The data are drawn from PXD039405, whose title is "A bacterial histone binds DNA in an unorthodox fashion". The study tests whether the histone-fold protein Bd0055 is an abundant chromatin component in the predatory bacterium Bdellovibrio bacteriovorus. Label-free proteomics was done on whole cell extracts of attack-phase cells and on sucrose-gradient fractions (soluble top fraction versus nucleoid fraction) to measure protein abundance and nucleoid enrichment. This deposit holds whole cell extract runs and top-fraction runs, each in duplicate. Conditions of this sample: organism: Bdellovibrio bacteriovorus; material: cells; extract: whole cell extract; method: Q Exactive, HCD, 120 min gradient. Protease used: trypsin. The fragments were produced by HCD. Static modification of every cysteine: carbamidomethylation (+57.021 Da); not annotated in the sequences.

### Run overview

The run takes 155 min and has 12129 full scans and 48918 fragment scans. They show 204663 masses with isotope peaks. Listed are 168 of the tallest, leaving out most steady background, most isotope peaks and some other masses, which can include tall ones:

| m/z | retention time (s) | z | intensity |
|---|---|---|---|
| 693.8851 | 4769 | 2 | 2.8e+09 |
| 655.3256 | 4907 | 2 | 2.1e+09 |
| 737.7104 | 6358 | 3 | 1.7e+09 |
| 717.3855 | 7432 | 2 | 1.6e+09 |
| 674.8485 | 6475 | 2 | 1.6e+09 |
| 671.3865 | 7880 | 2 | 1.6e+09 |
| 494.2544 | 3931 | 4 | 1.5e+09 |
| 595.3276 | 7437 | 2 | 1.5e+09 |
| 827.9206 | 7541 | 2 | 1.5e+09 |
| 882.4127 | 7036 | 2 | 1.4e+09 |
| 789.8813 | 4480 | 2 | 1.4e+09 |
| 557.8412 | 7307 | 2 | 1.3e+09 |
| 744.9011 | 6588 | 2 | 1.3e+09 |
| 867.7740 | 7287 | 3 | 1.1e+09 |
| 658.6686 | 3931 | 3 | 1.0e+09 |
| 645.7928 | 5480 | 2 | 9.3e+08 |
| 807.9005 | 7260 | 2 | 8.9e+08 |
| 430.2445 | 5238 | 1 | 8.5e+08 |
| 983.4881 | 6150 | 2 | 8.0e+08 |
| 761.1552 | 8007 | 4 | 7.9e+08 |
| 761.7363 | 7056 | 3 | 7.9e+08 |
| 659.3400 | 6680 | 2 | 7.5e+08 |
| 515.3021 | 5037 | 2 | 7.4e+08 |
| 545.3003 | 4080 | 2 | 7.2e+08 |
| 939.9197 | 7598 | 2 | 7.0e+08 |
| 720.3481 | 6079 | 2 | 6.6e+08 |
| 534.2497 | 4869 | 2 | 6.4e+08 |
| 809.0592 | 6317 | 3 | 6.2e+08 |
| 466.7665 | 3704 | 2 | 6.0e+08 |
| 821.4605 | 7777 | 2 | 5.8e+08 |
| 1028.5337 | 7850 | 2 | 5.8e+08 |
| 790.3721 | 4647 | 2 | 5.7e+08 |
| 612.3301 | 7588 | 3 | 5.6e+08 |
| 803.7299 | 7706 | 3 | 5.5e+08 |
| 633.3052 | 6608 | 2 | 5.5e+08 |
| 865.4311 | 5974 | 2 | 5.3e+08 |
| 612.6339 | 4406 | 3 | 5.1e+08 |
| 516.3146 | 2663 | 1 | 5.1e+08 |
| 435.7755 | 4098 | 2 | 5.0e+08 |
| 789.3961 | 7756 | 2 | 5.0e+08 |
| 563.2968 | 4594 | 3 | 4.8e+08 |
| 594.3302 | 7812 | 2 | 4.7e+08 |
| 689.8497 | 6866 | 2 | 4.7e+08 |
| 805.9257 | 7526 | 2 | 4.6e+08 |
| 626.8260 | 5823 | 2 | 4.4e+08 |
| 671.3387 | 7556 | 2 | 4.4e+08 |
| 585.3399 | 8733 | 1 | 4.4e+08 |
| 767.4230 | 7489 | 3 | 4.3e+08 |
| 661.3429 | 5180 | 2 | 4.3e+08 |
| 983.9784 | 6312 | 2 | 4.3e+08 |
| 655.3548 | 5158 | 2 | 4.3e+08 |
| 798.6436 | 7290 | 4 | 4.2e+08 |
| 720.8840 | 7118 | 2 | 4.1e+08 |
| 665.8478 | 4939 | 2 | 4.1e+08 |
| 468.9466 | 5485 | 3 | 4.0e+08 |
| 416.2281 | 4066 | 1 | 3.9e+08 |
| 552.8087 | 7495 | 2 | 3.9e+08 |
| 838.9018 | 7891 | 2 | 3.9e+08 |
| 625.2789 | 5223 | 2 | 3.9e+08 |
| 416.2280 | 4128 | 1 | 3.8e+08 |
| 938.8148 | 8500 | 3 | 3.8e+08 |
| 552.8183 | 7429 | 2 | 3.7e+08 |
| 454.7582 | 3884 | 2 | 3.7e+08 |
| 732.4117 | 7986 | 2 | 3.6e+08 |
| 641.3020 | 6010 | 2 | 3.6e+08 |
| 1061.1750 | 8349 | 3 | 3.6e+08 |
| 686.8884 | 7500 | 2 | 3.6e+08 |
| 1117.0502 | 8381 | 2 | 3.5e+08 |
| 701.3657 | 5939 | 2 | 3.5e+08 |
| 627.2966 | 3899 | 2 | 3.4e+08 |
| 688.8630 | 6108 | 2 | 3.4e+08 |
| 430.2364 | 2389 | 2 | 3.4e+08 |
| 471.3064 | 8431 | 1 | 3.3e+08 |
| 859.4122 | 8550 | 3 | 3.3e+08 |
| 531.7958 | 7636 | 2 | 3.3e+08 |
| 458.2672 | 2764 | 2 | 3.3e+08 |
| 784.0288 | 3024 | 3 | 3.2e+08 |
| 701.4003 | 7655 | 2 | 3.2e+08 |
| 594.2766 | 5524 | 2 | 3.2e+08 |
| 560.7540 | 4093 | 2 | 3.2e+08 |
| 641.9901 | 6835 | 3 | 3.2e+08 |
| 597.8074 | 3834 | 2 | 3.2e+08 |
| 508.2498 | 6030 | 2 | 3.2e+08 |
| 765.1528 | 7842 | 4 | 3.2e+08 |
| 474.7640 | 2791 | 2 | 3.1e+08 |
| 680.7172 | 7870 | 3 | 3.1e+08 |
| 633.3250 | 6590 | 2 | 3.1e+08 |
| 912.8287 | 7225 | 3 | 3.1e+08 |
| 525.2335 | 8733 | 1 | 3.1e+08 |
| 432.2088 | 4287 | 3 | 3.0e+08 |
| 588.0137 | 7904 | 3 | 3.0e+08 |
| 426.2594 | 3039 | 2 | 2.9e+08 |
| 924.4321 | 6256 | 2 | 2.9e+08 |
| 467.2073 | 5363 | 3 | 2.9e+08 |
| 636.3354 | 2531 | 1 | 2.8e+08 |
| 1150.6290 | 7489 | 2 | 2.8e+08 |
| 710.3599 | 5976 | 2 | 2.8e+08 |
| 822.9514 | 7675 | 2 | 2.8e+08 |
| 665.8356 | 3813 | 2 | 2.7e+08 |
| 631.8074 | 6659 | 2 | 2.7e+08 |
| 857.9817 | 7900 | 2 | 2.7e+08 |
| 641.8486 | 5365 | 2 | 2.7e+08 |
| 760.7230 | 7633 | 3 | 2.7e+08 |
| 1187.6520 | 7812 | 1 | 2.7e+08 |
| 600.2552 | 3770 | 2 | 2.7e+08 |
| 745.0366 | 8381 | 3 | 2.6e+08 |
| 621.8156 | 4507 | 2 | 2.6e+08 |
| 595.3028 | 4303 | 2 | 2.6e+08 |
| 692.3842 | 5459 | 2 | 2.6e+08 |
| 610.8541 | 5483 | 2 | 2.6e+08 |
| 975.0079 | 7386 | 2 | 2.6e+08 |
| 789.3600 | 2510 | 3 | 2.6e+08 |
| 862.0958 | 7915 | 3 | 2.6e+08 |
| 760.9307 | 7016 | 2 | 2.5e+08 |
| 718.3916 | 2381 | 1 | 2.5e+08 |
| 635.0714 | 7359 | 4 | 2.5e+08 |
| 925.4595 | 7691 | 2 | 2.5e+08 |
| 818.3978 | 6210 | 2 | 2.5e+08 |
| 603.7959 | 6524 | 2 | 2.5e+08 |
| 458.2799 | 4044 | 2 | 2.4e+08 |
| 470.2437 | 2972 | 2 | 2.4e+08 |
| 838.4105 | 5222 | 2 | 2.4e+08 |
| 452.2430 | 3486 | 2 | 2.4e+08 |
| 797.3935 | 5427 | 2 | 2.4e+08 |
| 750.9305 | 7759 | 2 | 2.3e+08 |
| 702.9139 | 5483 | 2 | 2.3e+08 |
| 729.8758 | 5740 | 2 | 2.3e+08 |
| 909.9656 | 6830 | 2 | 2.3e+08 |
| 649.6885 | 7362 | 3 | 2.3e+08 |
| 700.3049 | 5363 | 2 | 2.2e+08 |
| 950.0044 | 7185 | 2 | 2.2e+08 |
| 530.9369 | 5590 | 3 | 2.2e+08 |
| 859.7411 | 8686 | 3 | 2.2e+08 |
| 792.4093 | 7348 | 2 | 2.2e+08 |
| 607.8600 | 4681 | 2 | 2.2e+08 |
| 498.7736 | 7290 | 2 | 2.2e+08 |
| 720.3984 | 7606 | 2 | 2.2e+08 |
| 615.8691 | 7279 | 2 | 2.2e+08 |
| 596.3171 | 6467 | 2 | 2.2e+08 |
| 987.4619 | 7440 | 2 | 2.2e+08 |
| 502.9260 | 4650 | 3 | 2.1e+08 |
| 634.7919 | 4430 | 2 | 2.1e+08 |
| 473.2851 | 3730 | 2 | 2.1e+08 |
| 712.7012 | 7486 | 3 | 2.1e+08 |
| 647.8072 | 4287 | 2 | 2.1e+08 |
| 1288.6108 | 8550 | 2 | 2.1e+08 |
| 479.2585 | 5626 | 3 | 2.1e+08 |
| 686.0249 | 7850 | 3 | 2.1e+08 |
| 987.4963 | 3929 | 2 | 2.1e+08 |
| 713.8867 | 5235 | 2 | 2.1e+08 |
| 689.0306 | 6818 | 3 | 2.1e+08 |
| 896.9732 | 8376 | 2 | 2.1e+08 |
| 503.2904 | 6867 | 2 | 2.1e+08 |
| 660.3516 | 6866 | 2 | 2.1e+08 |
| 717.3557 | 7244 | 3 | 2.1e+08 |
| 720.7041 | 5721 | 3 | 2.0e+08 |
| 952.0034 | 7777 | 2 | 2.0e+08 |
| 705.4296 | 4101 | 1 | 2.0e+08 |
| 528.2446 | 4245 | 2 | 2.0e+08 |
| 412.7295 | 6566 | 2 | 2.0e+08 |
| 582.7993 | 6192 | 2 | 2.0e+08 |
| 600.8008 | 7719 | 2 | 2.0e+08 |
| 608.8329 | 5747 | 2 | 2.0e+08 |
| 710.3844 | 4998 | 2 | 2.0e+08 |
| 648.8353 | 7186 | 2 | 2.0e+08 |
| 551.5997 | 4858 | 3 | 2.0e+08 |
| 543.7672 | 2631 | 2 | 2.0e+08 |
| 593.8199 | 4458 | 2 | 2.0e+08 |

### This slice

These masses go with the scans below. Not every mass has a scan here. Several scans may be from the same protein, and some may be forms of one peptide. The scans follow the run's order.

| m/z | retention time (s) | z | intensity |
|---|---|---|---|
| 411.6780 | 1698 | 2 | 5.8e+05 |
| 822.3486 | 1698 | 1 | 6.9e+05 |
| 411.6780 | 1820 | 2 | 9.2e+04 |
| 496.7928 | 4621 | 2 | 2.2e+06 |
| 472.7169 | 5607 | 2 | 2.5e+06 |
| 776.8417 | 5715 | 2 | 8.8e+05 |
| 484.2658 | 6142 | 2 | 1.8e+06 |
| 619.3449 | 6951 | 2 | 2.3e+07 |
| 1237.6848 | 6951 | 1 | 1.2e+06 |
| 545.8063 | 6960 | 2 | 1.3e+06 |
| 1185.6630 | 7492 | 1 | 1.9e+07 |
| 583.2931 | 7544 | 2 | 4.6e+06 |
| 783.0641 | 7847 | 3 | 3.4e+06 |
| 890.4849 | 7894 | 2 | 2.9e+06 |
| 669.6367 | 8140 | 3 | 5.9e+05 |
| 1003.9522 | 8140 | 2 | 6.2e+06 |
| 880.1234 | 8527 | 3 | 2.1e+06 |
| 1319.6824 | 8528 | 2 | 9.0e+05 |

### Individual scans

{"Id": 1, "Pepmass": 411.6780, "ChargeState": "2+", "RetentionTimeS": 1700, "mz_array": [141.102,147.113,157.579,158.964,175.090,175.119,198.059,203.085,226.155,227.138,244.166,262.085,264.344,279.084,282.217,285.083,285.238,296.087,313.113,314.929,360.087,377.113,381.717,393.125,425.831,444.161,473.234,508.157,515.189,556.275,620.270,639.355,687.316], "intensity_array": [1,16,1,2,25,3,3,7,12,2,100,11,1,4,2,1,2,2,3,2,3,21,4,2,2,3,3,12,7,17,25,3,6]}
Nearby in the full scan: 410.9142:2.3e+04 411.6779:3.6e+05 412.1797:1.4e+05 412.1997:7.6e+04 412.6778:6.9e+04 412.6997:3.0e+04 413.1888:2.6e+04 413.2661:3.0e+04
Fragment ions: y2 = 244.166 | a2 = 175.090 | y5 = 620.270 | int M(ox)ND = 377.113 | y5-CH4SO = 556.275 | y1 = 147.113 | y2-H2O = 226.155 | int M(ox)N = 262.085 | b2 = 203.085 | b5-CH4SO = 515.189 | y6-CH4SO = 687.316 | int MM(ox) = 279.084 | y4 = 473.234 | y2-NH3 = 227.138 | int MM(ox)N = 393.125
Top candidate: AMM(ox)NDPK, probability 99%
From: RNA signal recognition particle (ybaA, Q6MH99)

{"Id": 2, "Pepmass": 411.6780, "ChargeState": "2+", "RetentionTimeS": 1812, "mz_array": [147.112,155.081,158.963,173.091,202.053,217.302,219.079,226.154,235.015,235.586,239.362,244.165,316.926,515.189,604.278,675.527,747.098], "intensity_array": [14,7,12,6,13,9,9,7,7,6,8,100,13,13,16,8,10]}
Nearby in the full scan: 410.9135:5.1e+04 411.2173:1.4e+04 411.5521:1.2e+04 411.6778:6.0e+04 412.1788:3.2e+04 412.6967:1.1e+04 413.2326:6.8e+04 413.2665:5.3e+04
Fragment ions: y2 = 244.165 | y5 = 604.278 | y1 = 147.112 | b5-CH4SO = 515.189 | b2 = 219.079 | b2-CH4SO = 155.081 | y2-H2O = 226.154
Top candidate: AM(ox)MNDPK, probability 99%
From: RNA signal recognition particle (ybaA, Q6MH99)

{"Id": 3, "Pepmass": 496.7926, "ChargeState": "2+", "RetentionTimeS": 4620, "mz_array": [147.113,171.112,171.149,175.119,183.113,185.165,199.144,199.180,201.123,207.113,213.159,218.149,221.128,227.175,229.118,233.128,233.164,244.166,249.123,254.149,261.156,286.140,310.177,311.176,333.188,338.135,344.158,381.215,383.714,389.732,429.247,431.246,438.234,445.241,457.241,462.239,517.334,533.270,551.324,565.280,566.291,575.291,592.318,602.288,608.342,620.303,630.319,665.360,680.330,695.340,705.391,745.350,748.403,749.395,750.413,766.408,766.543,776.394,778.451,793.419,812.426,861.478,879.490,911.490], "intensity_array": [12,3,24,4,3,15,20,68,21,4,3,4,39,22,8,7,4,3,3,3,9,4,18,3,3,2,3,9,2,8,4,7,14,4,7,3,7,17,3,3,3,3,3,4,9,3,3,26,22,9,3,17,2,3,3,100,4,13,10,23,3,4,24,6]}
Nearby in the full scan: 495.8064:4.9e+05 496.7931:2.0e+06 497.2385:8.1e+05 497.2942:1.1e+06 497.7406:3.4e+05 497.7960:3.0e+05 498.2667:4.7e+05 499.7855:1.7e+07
Fragment ions: y8 = 766.408 | a2 = 199.180 | y7 = 665.360 | y9 = 879.490 | b2 = 227.175 | y2 = 310.177 | y4 = 438.234 | y1 = 147.113 | y6 = 608.342 | y3 = 381.215 | y9-H2O²⁺ = 431.246 | y9-H2O = 861.478 | int GL = 171.112 | y7²⁺ = 333.188 | y8-NH3 = 749.395 | y8-H2O = 748.403 | y8²⁺ = 383.714
Top candidate: ILTGLGGAYK, probability 98%
From: Thiol-disulfide oxidoreductase (yuxK, Q6ML07)

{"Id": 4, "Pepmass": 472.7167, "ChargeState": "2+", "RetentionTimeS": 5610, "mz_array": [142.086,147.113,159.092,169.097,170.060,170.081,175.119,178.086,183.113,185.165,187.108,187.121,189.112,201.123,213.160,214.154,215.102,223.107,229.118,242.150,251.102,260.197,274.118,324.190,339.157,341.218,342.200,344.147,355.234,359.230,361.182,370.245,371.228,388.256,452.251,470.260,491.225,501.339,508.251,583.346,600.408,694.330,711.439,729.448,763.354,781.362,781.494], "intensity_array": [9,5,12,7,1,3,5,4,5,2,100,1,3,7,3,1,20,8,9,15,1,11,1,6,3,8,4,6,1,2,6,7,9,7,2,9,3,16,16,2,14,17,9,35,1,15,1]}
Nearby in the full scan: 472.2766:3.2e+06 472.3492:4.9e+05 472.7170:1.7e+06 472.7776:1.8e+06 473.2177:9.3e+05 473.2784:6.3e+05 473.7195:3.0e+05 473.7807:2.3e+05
Fragment ions: y5 = 694.330 | y4 = 508.251 | y6 = 781.362 | imm(W) = 159.092 | a2 = 223.107 | y3 = 361.182 | y1 = 175.119 | y5-NH3²⁺ = 339.157 | y4-NH3 = 491.225 | b2 = 251.102 | y6-H2O = 763.354
Top candidate: YSWFGER, probability 99%
From: Thiol-disulfide oxidoreductase (yuxK, Q6ML07)
Probably mixed in: DVEVLQIK (2+, m/z 472.28): y1 = 147.113 | b2 = 215.102 | y2 = 260.197 | b3 = 344.147 | y3 = 388.256 | y4 = 501.339 | y5 = 600.408 | y6 = 729.448

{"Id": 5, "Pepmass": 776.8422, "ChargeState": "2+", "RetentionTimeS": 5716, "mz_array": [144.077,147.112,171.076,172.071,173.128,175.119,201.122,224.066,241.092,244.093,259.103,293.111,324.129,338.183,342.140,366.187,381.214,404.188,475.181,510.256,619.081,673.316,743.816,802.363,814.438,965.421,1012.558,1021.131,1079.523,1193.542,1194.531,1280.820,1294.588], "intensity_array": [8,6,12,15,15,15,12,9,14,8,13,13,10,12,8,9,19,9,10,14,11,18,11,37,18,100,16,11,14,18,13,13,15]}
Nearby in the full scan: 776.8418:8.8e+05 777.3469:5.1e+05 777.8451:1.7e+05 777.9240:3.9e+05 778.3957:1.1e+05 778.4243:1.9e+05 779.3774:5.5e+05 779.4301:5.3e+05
Fragment ions: y7 = 965.421 | y6 = 802.363 | y3 = 381.214 | y9 = 1193.542 | y5 = 673.316 | y10 = 1294.588 | b2 = 172.071 | b3-H2O = 241.092 | y4 = 510.256 | b3 = 259.103 | int YE = 293.111 | b5 = 475.181 | b4-H2O = 342.140 | a2 = 144.077 | y1 = 147.112
Top candidate: NGSTDIYEYESFK, probability 99%
From: Lipoprotein (Bd3489, Q6MHQ1)

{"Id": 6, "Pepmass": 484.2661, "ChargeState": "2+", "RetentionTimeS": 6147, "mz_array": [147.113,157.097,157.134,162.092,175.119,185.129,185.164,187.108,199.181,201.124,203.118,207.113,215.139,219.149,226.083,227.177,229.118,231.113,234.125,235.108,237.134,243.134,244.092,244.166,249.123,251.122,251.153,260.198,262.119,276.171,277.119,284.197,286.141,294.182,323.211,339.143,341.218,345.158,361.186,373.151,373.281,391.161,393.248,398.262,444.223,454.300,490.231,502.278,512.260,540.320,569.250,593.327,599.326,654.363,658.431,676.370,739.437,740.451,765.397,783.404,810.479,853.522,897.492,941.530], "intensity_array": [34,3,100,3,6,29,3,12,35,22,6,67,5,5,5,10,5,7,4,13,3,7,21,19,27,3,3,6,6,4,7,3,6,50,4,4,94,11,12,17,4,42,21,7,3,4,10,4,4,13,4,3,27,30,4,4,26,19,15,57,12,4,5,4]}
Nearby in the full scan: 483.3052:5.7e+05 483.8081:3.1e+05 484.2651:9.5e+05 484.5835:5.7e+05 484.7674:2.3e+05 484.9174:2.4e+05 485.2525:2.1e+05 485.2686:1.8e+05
Fragment ions: a2 = 157.134 | y6 = 783.404 | y2 = 294.182 | int ENF = 391.161 | y1 = 147.113 | y5 = 654.363 | b2 = 185.129 | y3 = 393.248 | int ENF-H2O = 373.151 | y6-H2O = 765.397 | y4 = 540.320 | int NFV = 361.186 | int ENFV = 490.231 | y2-H2O = 276.171
Top candidate: ALENFVFK, probability 99%
From: Uncharacterized protein (Bd1743, Q6MM95)

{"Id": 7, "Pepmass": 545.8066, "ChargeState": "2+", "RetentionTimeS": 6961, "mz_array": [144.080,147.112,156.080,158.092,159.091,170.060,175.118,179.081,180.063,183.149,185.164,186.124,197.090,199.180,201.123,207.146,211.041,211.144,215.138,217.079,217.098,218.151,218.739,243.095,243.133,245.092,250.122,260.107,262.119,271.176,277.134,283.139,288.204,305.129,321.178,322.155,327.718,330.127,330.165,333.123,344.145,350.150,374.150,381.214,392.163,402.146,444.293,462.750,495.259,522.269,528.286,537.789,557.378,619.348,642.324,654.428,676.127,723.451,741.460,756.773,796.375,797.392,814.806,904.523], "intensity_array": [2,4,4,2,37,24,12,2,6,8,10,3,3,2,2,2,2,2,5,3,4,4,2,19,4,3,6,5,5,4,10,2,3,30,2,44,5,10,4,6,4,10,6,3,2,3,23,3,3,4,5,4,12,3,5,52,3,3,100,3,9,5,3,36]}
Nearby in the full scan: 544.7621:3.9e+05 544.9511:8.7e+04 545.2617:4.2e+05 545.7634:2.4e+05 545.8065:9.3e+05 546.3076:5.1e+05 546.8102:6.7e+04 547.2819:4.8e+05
Fragment ions: y7 = 741.460 | y6 = 654.428 | a2 = 322.155 | imm(W) = 159.091 | y8 = 904.523 | y4 = 444.293 | y1 = 175.118 | y5 = 557.378 | b2 = 350.150 | int PI-CO = 183.149 | y6²⁺ = 327.718 | y2-NH3 = 271.176 | y7-H2O = 723.451 | y2 = 288.204 | int PI = 211.144 | y1-NH3 = 158.092
Top candidate: WYSPIGVLR, probability 99%
From: Outer membrane protein assembly factor BamA (Bd1493, Q6MMX9)

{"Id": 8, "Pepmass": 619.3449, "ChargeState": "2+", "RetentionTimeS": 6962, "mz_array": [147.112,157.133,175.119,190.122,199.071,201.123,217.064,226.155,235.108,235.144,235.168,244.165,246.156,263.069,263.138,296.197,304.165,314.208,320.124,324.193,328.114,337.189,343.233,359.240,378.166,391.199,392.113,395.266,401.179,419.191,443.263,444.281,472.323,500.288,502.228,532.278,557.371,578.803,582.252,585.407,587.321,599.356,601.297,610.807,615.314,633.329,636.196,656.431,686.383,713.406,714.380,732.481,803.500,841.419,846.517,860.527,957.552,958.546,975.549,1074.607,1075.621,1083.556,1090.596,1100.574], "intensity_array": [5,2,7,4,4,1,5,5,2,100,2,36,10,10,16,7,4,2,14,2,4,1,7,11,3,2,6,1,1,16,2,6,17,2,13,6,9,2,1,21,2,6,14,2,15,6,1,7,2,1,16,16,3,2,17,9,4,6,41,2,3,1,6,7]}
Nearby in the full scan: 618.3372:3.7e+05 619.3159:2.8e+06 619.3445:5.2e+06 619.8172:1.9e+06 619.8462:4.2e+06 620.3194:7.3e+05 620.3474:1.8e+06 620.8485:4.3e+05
Fragment ions: a2 = 235.144 | y9 = 975.549 | y2 = 244.165 | int VDGF = 419.191 | b2 = 263.138 | int DGF = 320.124 | y5 = 557.371 | y8 = 860.527 | int VLT-H2O = 296.197 | y6 = 656.431 | y3 = 343.233 | y4 = 444.281 | y2-H2O = 226.155 | y1 = 147.112 | int GFV = 304.165 | b3 = 378.166 | y7 = 803.500 | y10 = 1074.607 | int VLT = 314.208 | int TV = 201.123 | b5 = 582.252
Top candidate: YVDGFVLTVPK, probability 99%
From: RNA signal recognition particle (ybaA, Q6MH99)

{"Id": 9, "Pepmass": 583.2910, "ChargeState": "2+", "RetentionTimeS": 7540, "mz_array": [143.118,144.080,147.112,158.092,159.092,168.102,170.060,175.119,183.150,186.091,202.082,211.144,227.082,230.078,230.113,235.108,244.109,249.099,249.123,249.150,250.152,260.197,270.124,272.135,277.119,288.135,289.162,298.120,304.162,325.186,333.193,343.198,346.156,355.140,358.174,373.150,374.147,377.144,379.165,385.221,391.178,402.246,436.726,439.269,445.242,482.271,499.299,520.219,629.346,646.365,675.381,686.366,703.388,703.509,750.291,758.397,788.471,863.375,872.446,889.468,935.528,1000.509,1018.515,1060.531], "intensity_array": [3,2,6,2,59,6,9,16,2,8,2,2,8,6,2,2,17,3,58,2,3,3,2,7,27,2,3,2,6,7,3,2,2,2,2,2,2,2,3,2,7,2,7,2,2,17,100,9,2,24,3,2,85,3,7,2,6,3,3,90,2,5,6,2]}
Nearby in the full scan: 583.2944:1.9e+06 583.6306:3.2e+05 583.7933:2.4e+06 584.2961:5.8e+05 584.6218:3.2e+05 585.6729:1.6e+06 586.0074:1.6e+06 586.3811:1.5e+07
Fragment ions: y4 = 499.299 | y7 = 889.468 | y6 = 703.388 | imm(W) = 159.092 | a2 = 249.123 | b2 = 277.119 | y5 = 646.365 | int WG = 244.109 | y4-NH3 = 482.271 | y1 = 175.119 | b4 = 520.219 | y7-NH3²⁺ = 436.726 | int PLN = 325.186 | int WGF = 391.178 | y2-NH3 = 272.135 | y8 = 1018.515 | y8-H2O = 1000.509 | y7-NH3 = 872.446 | y4²⁺ = 250.152 | y2 = 289.162 | int PL = 211.144 | y6-NH3 = 686.366 | y3 = 402.246 | int EWG = 373.150 | y1-NH3 = 158.092 | int EWG-H2O = 355.140 | y3-NH3 = 385.221 | y7²⁺ = 445.242 | y5-NH3 = 629.346 | int PL-CO = 183.150
Top candidate: FEWGFPLNR, probability 99%
From: Outer membrane protein assembly factor BamA (Bd1493, Q6MMX9)

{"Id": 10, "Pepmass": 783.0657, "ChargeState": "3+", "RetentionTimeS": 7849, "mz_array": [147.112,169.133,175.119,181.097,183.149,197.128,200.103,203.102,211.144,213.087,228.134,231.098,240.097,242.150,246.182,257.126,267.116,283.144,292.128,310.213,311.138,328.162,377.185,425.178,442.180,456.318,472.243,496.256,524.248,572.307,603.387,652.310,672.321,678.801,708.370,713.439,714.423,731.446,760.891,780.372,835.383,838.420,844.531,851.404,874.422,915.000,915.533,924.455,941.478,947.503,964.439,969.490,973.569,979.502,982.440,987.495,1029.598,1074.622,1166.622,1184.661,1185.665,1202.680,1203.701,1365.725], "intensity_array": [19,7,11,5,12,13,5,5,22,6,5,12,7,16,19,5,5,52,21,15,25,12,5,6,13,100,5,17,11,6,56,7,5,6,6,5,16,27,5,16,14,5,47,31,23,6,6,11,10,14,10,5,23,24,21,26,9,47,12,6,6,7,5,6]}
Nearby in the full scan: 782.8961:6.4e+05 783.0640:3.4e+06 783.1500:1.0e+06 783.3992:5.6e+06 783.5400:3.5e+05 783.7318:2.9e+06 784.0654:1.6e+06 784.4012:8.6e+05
Fragment ions: y4 = 456.318 | y5 = 603.387 | a2 = 283.144 | y7 = 844.531 | y9 = 1074.622 | b8 = 851.404 | y6 = 731.446 | b2 = 311.138 | y8 = 973.569 | int PL = 211.144 | int YQ = 292.128 | b9 = 982.440 | y2 = 246.182 | y1 = 147.112 | a5 = 496.256 | y6-NH3 = 714.423 | int LQ = 242.150 | b7 = 780.372 | int PLV = 310.213 | int TE = 231.098 | int QQA = 328.162 | int PL-CO = 183.149 | b5 = 524.248 | b9-H2O = 964.439 | b6 = 652.310 | y10 = 1202.680 | b4 = 425.178 | y10-NH3 = 1185.665 | y10-H2O = 1184.661 | int TE-H2O = 213.087 | y11 = 1365.725 | int QTEL = 472.243 | int QA = 200.103 | int QQ = 257.126 | int VQ = 228.134 | int TE-CO = 203.102
Top candidate: FYGGVQQAMYQTELQFPLVK, probability 99%
From: Outer membrane protein assembly factor BamA (Bd1493, Q6MMX9)

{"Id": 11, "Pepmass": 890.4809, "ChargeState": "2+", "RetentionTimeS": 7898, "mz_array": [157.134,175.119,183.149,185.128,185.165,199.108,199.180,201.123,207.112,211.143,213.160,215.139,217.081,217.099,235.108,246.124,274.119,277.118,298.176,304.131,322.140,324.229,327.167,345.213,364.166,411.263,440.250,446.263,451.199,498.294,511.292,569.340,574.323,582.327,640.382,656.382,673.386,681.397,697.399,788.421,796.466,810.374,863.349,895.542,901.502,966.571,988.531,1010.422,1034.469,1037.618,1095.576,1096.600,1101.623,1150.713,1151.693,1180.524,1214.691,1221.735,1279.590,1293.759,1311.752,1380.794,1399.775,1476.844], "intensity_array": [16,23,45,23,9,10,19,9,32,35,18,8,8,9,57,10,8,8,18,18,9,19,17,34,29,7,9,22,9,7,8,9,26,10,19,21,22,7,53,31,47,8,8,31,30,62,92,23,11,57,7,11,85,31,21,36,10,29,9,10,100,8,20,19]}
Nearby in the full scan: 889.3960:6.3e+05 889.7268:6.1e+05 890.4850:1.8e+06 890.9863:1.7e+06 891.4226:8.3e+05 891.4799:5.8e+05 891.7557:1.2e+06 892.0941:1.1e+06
Fragment ions: y12 = 1311.752 | y9 = 988.531 | y10 = 1101.623 | b2 = 235.108 | int PI-CO = 183.149 | int PI = 211.143 | y3 = 345.213 | a2 = 207.112 | y7 = 788.421 | y8 = 901.502 | b3-H2O = 364.166 | y5 = 574.323 | y6 = 673.386 | y4 = 446.263 | y12²⁺ = 656.382 | int PIL = 324.229 | int SPI = 298.176 | int SFS-H2O = 304.131 | int QTP = 327.167 | int TP = 199.108 | y11 = 1214.691 | y12-H2O = 1293.759 | int SFS = 322.140 | b4-H2O = 451.199 | int LS = 201.123 | b2-H2O = 217.099 | y13-H2O = 1380.794 | int SPIL = 411.263
Top candidate: FSFSPILSLDVQTPTK, probability 99%
From: Uncharacterized protein (Bd1743, Q6MM95)

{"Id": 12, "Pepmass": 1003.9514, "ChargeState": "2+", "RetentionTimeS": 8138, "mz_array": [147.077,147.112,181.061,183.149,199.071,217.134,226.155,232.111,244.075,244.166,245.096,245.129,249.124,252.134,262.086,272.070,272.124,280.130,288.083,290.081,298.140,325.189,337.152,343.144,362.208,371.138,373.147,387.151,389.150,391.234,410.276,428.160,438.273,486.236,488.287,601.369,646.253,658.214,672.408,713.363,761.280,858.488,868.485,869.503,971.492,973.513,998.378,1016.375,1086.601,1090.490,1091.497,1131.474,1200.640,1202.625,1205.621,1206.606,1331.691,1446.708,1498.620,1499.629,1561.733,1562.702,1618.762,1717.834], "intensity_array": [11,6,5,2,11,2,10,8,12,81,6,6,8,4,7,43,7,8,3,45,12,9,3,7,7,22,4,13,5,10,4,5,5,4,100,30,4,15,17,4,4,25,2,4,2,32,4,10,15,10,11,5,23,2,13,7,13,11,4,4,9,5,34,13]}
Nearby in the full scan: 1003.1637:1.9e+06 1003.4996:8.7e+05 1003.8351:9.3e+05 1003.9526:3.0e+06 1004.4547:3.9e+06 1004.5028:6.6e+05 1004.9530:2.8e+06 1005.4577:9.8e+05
Fragment ions: y4 = 488.287 | y2 = 244.166 | b2 = 290.081 | b2-H2O = 272.070 | y14 = 1618.762 | y8 = 973.513 | y5 = 601.369 | y7 = 858.488 | y10 = 1200.640 | b3-H2O = 371.138 | y6 = 672.408 | b6-H2O = 658.214 | y9 = 1086.601 | y11 = 1331.691 | int VGDD = 387.151 | y15 = 1717.834 | y12 = 1446.708 | y3 = 391.234 | y2-H2O = 226.155 | b9-H2O = 1016.375 | y13 = 1561.733 | int VGD = 272.124 | a2 = 262.086 | y1 = 147.112 | int PF = 245.129 | b4-H2O = 428.160 | b3 = 389.150 | int IDWA = 486.236 | int GDD = 288.083 | int PF-CO = 217.134
Top candidate: ECVGDDMNIDWALPFPK, probability 99%
From: RNA signal recognition particle (ybaA, Q6MH99)

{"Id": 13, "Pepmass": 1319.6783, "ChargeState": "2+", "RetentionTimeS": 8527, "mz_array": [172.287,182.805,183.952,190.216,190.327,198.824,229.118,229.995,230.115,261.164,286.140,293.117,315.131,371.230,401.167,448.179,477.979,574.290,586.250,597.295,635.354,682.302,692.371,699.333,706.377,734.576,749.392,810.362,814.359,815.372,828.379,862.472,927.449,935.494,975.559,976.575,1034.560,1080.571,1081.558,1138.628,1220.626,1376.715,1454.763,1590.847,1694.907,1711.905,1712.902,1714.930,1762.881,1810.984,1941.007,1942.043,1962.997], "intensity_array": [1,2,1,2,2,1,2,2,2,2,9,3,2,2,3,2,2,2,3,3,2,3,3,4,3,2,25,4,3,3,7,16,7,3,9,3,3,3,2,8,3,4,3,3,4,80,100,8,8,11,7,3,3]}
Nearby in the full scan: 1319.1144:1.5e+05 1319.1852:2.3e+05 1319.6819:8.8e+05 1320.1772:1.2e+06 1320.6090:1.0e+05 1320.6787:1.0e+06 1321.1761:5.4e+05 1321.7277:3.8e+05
Fragment ions: y15+i = 1712.902 | y15 = 1711.905 | y7 = 749.392 | y8 = 862.472 | y16 = 1810.984 | y9 = 975.559 | b3 = 286.140 | y10 = 1138.628 | b9 = 927.449 | b8 = 828.379 | b7 = 699.333 | y15-NH3 = 1694.907 | b8-H2O = 810.362 | int DGLD = 401.167 | y6 = 692.371 | y18²⁺ = 1034.560 | b7-NH3 = 682.302 | y5 = 635.354 | b2 = 229.118 | int GQE = 315.131 | int PFSEL = 574.290
Top candidate: IDGLDGQEVPFSELYLLGGPYSLR, probability 99%
From: Outer membrane protein assembly factor BamA (Bd1493, Q6MMX9)

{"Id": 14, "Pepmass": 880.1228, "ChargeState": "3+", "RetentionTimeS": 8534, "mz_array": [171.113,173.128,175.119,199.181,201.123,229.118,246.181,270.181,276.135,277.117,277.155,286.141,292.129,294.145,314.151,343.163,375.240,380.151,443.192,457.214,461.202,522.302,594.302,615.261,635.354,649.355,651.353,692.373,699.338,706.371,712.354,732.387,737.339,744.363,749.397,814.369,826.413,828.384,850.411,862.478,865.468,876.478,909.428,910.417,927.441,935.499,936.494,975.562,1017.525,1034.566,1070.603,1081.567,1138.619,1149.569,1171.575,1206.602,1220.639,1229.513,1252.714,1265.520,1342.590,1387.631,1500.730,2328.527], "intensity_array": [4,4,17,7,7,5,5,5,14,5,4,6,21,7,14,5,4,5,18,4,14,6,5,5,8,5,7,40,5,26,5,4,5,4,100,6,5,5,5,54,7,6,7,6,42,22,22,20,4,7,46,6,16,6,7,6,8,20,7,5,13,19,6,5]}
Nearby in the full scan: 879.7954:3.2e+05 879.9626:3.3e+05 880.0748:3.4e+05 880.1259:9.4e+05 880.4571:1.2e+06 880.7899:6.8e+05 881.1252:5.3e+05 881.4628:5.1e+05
Same neutral mass as scan 13, in a different charge state and at about the same time. Recurring here: that scan's b8, b9, y5, y6, y7, y8, y9 and y10.
Fragment ions: y7 = 749.397 | y8 = 862.478 | b9 = 927.441 | y6 = 692.373 | y9 = 975.562 | b13 = 1387.631 | y1 = 175.119 | y10 = 1138.619 | int PFSE = 461.202 | y5 = 635.354 | b9-H2O = 909.428 | a2 = 201.123 | b11 = 1171.575 | b14 = 1500.730 | b9-NH3 = 910.417 | b3 = 286.141 | int GLDG = 343.163 | b7 = 699.338 | b8 = 828.384 | b2 = 229.118 | y3 = 375.240 | int GL = 171.113 | int LY = 277.155
Top candidate: IDGLDGQEVPFSELYLLGGPYSLR, probability 99%
From: Outer membrane protein assembly factor BamA (Bd1493, Q6MMX9)

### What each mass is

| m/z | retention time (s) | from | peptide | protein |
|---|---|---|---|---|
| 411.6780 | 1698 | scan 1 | AMM(ox)NDPK | ybaA |
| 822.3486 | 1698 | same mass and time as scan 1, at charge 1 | AMM(ox)NDPK | ybaA |
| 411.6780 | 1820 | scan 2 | AM(ox)MNDPK | ybaA |
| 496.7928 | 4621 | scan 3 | ILTGLGGAYK | yuxK |
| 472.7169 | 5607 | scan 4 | YSWFGER | yuxK |
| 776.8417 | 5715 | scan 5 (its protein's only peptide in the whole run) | NGSTDIYEYESFK | Lipoprotein (Q6MHQ1) (rests on one peptide) |
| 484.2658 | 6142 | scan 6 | ALENFVFK | Uncharacterized protein (Q6MM95) |
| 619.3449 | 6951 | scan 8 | YVDGFVLTVPK | ybaA |
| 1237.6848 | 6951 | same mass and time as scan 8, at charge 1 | YVDGFVLTVPK | ybaA |
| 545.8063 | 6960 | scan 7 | WYSPIGVLR | Outer membrane protein assembly factor BamA (Q6MMX9) |
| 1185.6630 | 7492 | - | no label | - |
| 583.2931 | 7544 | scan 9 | FEWGFPLNR | Outer membrane protein assembly factor BamA (Q6MMX9) |
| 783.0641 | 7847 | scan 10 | FYGGVQQAMYQTELQFPLVK | Outer membrane protein assembly factor BamA (Q6MMX9) |
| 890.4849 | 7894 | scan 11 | FSFSPILSLDVQTPTK | Uncharacterized protein (Q6MM95) |
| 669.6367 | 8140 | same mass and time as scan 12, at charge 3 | ECVGDDMNIDWALPFPK | ybaA |
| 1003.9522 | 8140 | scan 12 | ECVGDDMNIDWALPFPK | ybaA |
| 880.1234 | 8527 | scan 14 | IDGLDGQEVPFSELYLLGGPYSLR | Outer membrane protein assembly factor BamA (Q6MMX9) |
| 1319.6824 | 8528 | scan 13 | IDGLDGQEVPFSELYLLGGPYSLR | Outer membrane protein assembly factor BamA (Q6MMX9) |

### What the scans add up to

- Scans 1, 2, 8 and 12: 3 peptides of RNA signal recognition particle (ybaA, Q6MH99). These scans cover residues 4-14, 41-57 and 86-92 of its 119 residues.
- Scans 3 and 4: 2 peptides of Thiol-disulfide oxidoreductase (yuxK, Q6ML07). These scans cover residues 80-89 and 114-120 of its 136 residues.
- Scans 6 and 11: 2 peptides of Uncharacterized protein (Bd1743, Q6MM95). These scans cover residues 401-416 and 617-624 of its 957 residues.
- Scans 7, 9, 10, 13 and 14: 4 peptides of Outer membrane protein assembly factor BamA (Bd1493, Q6MMX9). These scans cover residues 651-674, 711-730 and 764-781 of its 799 residues.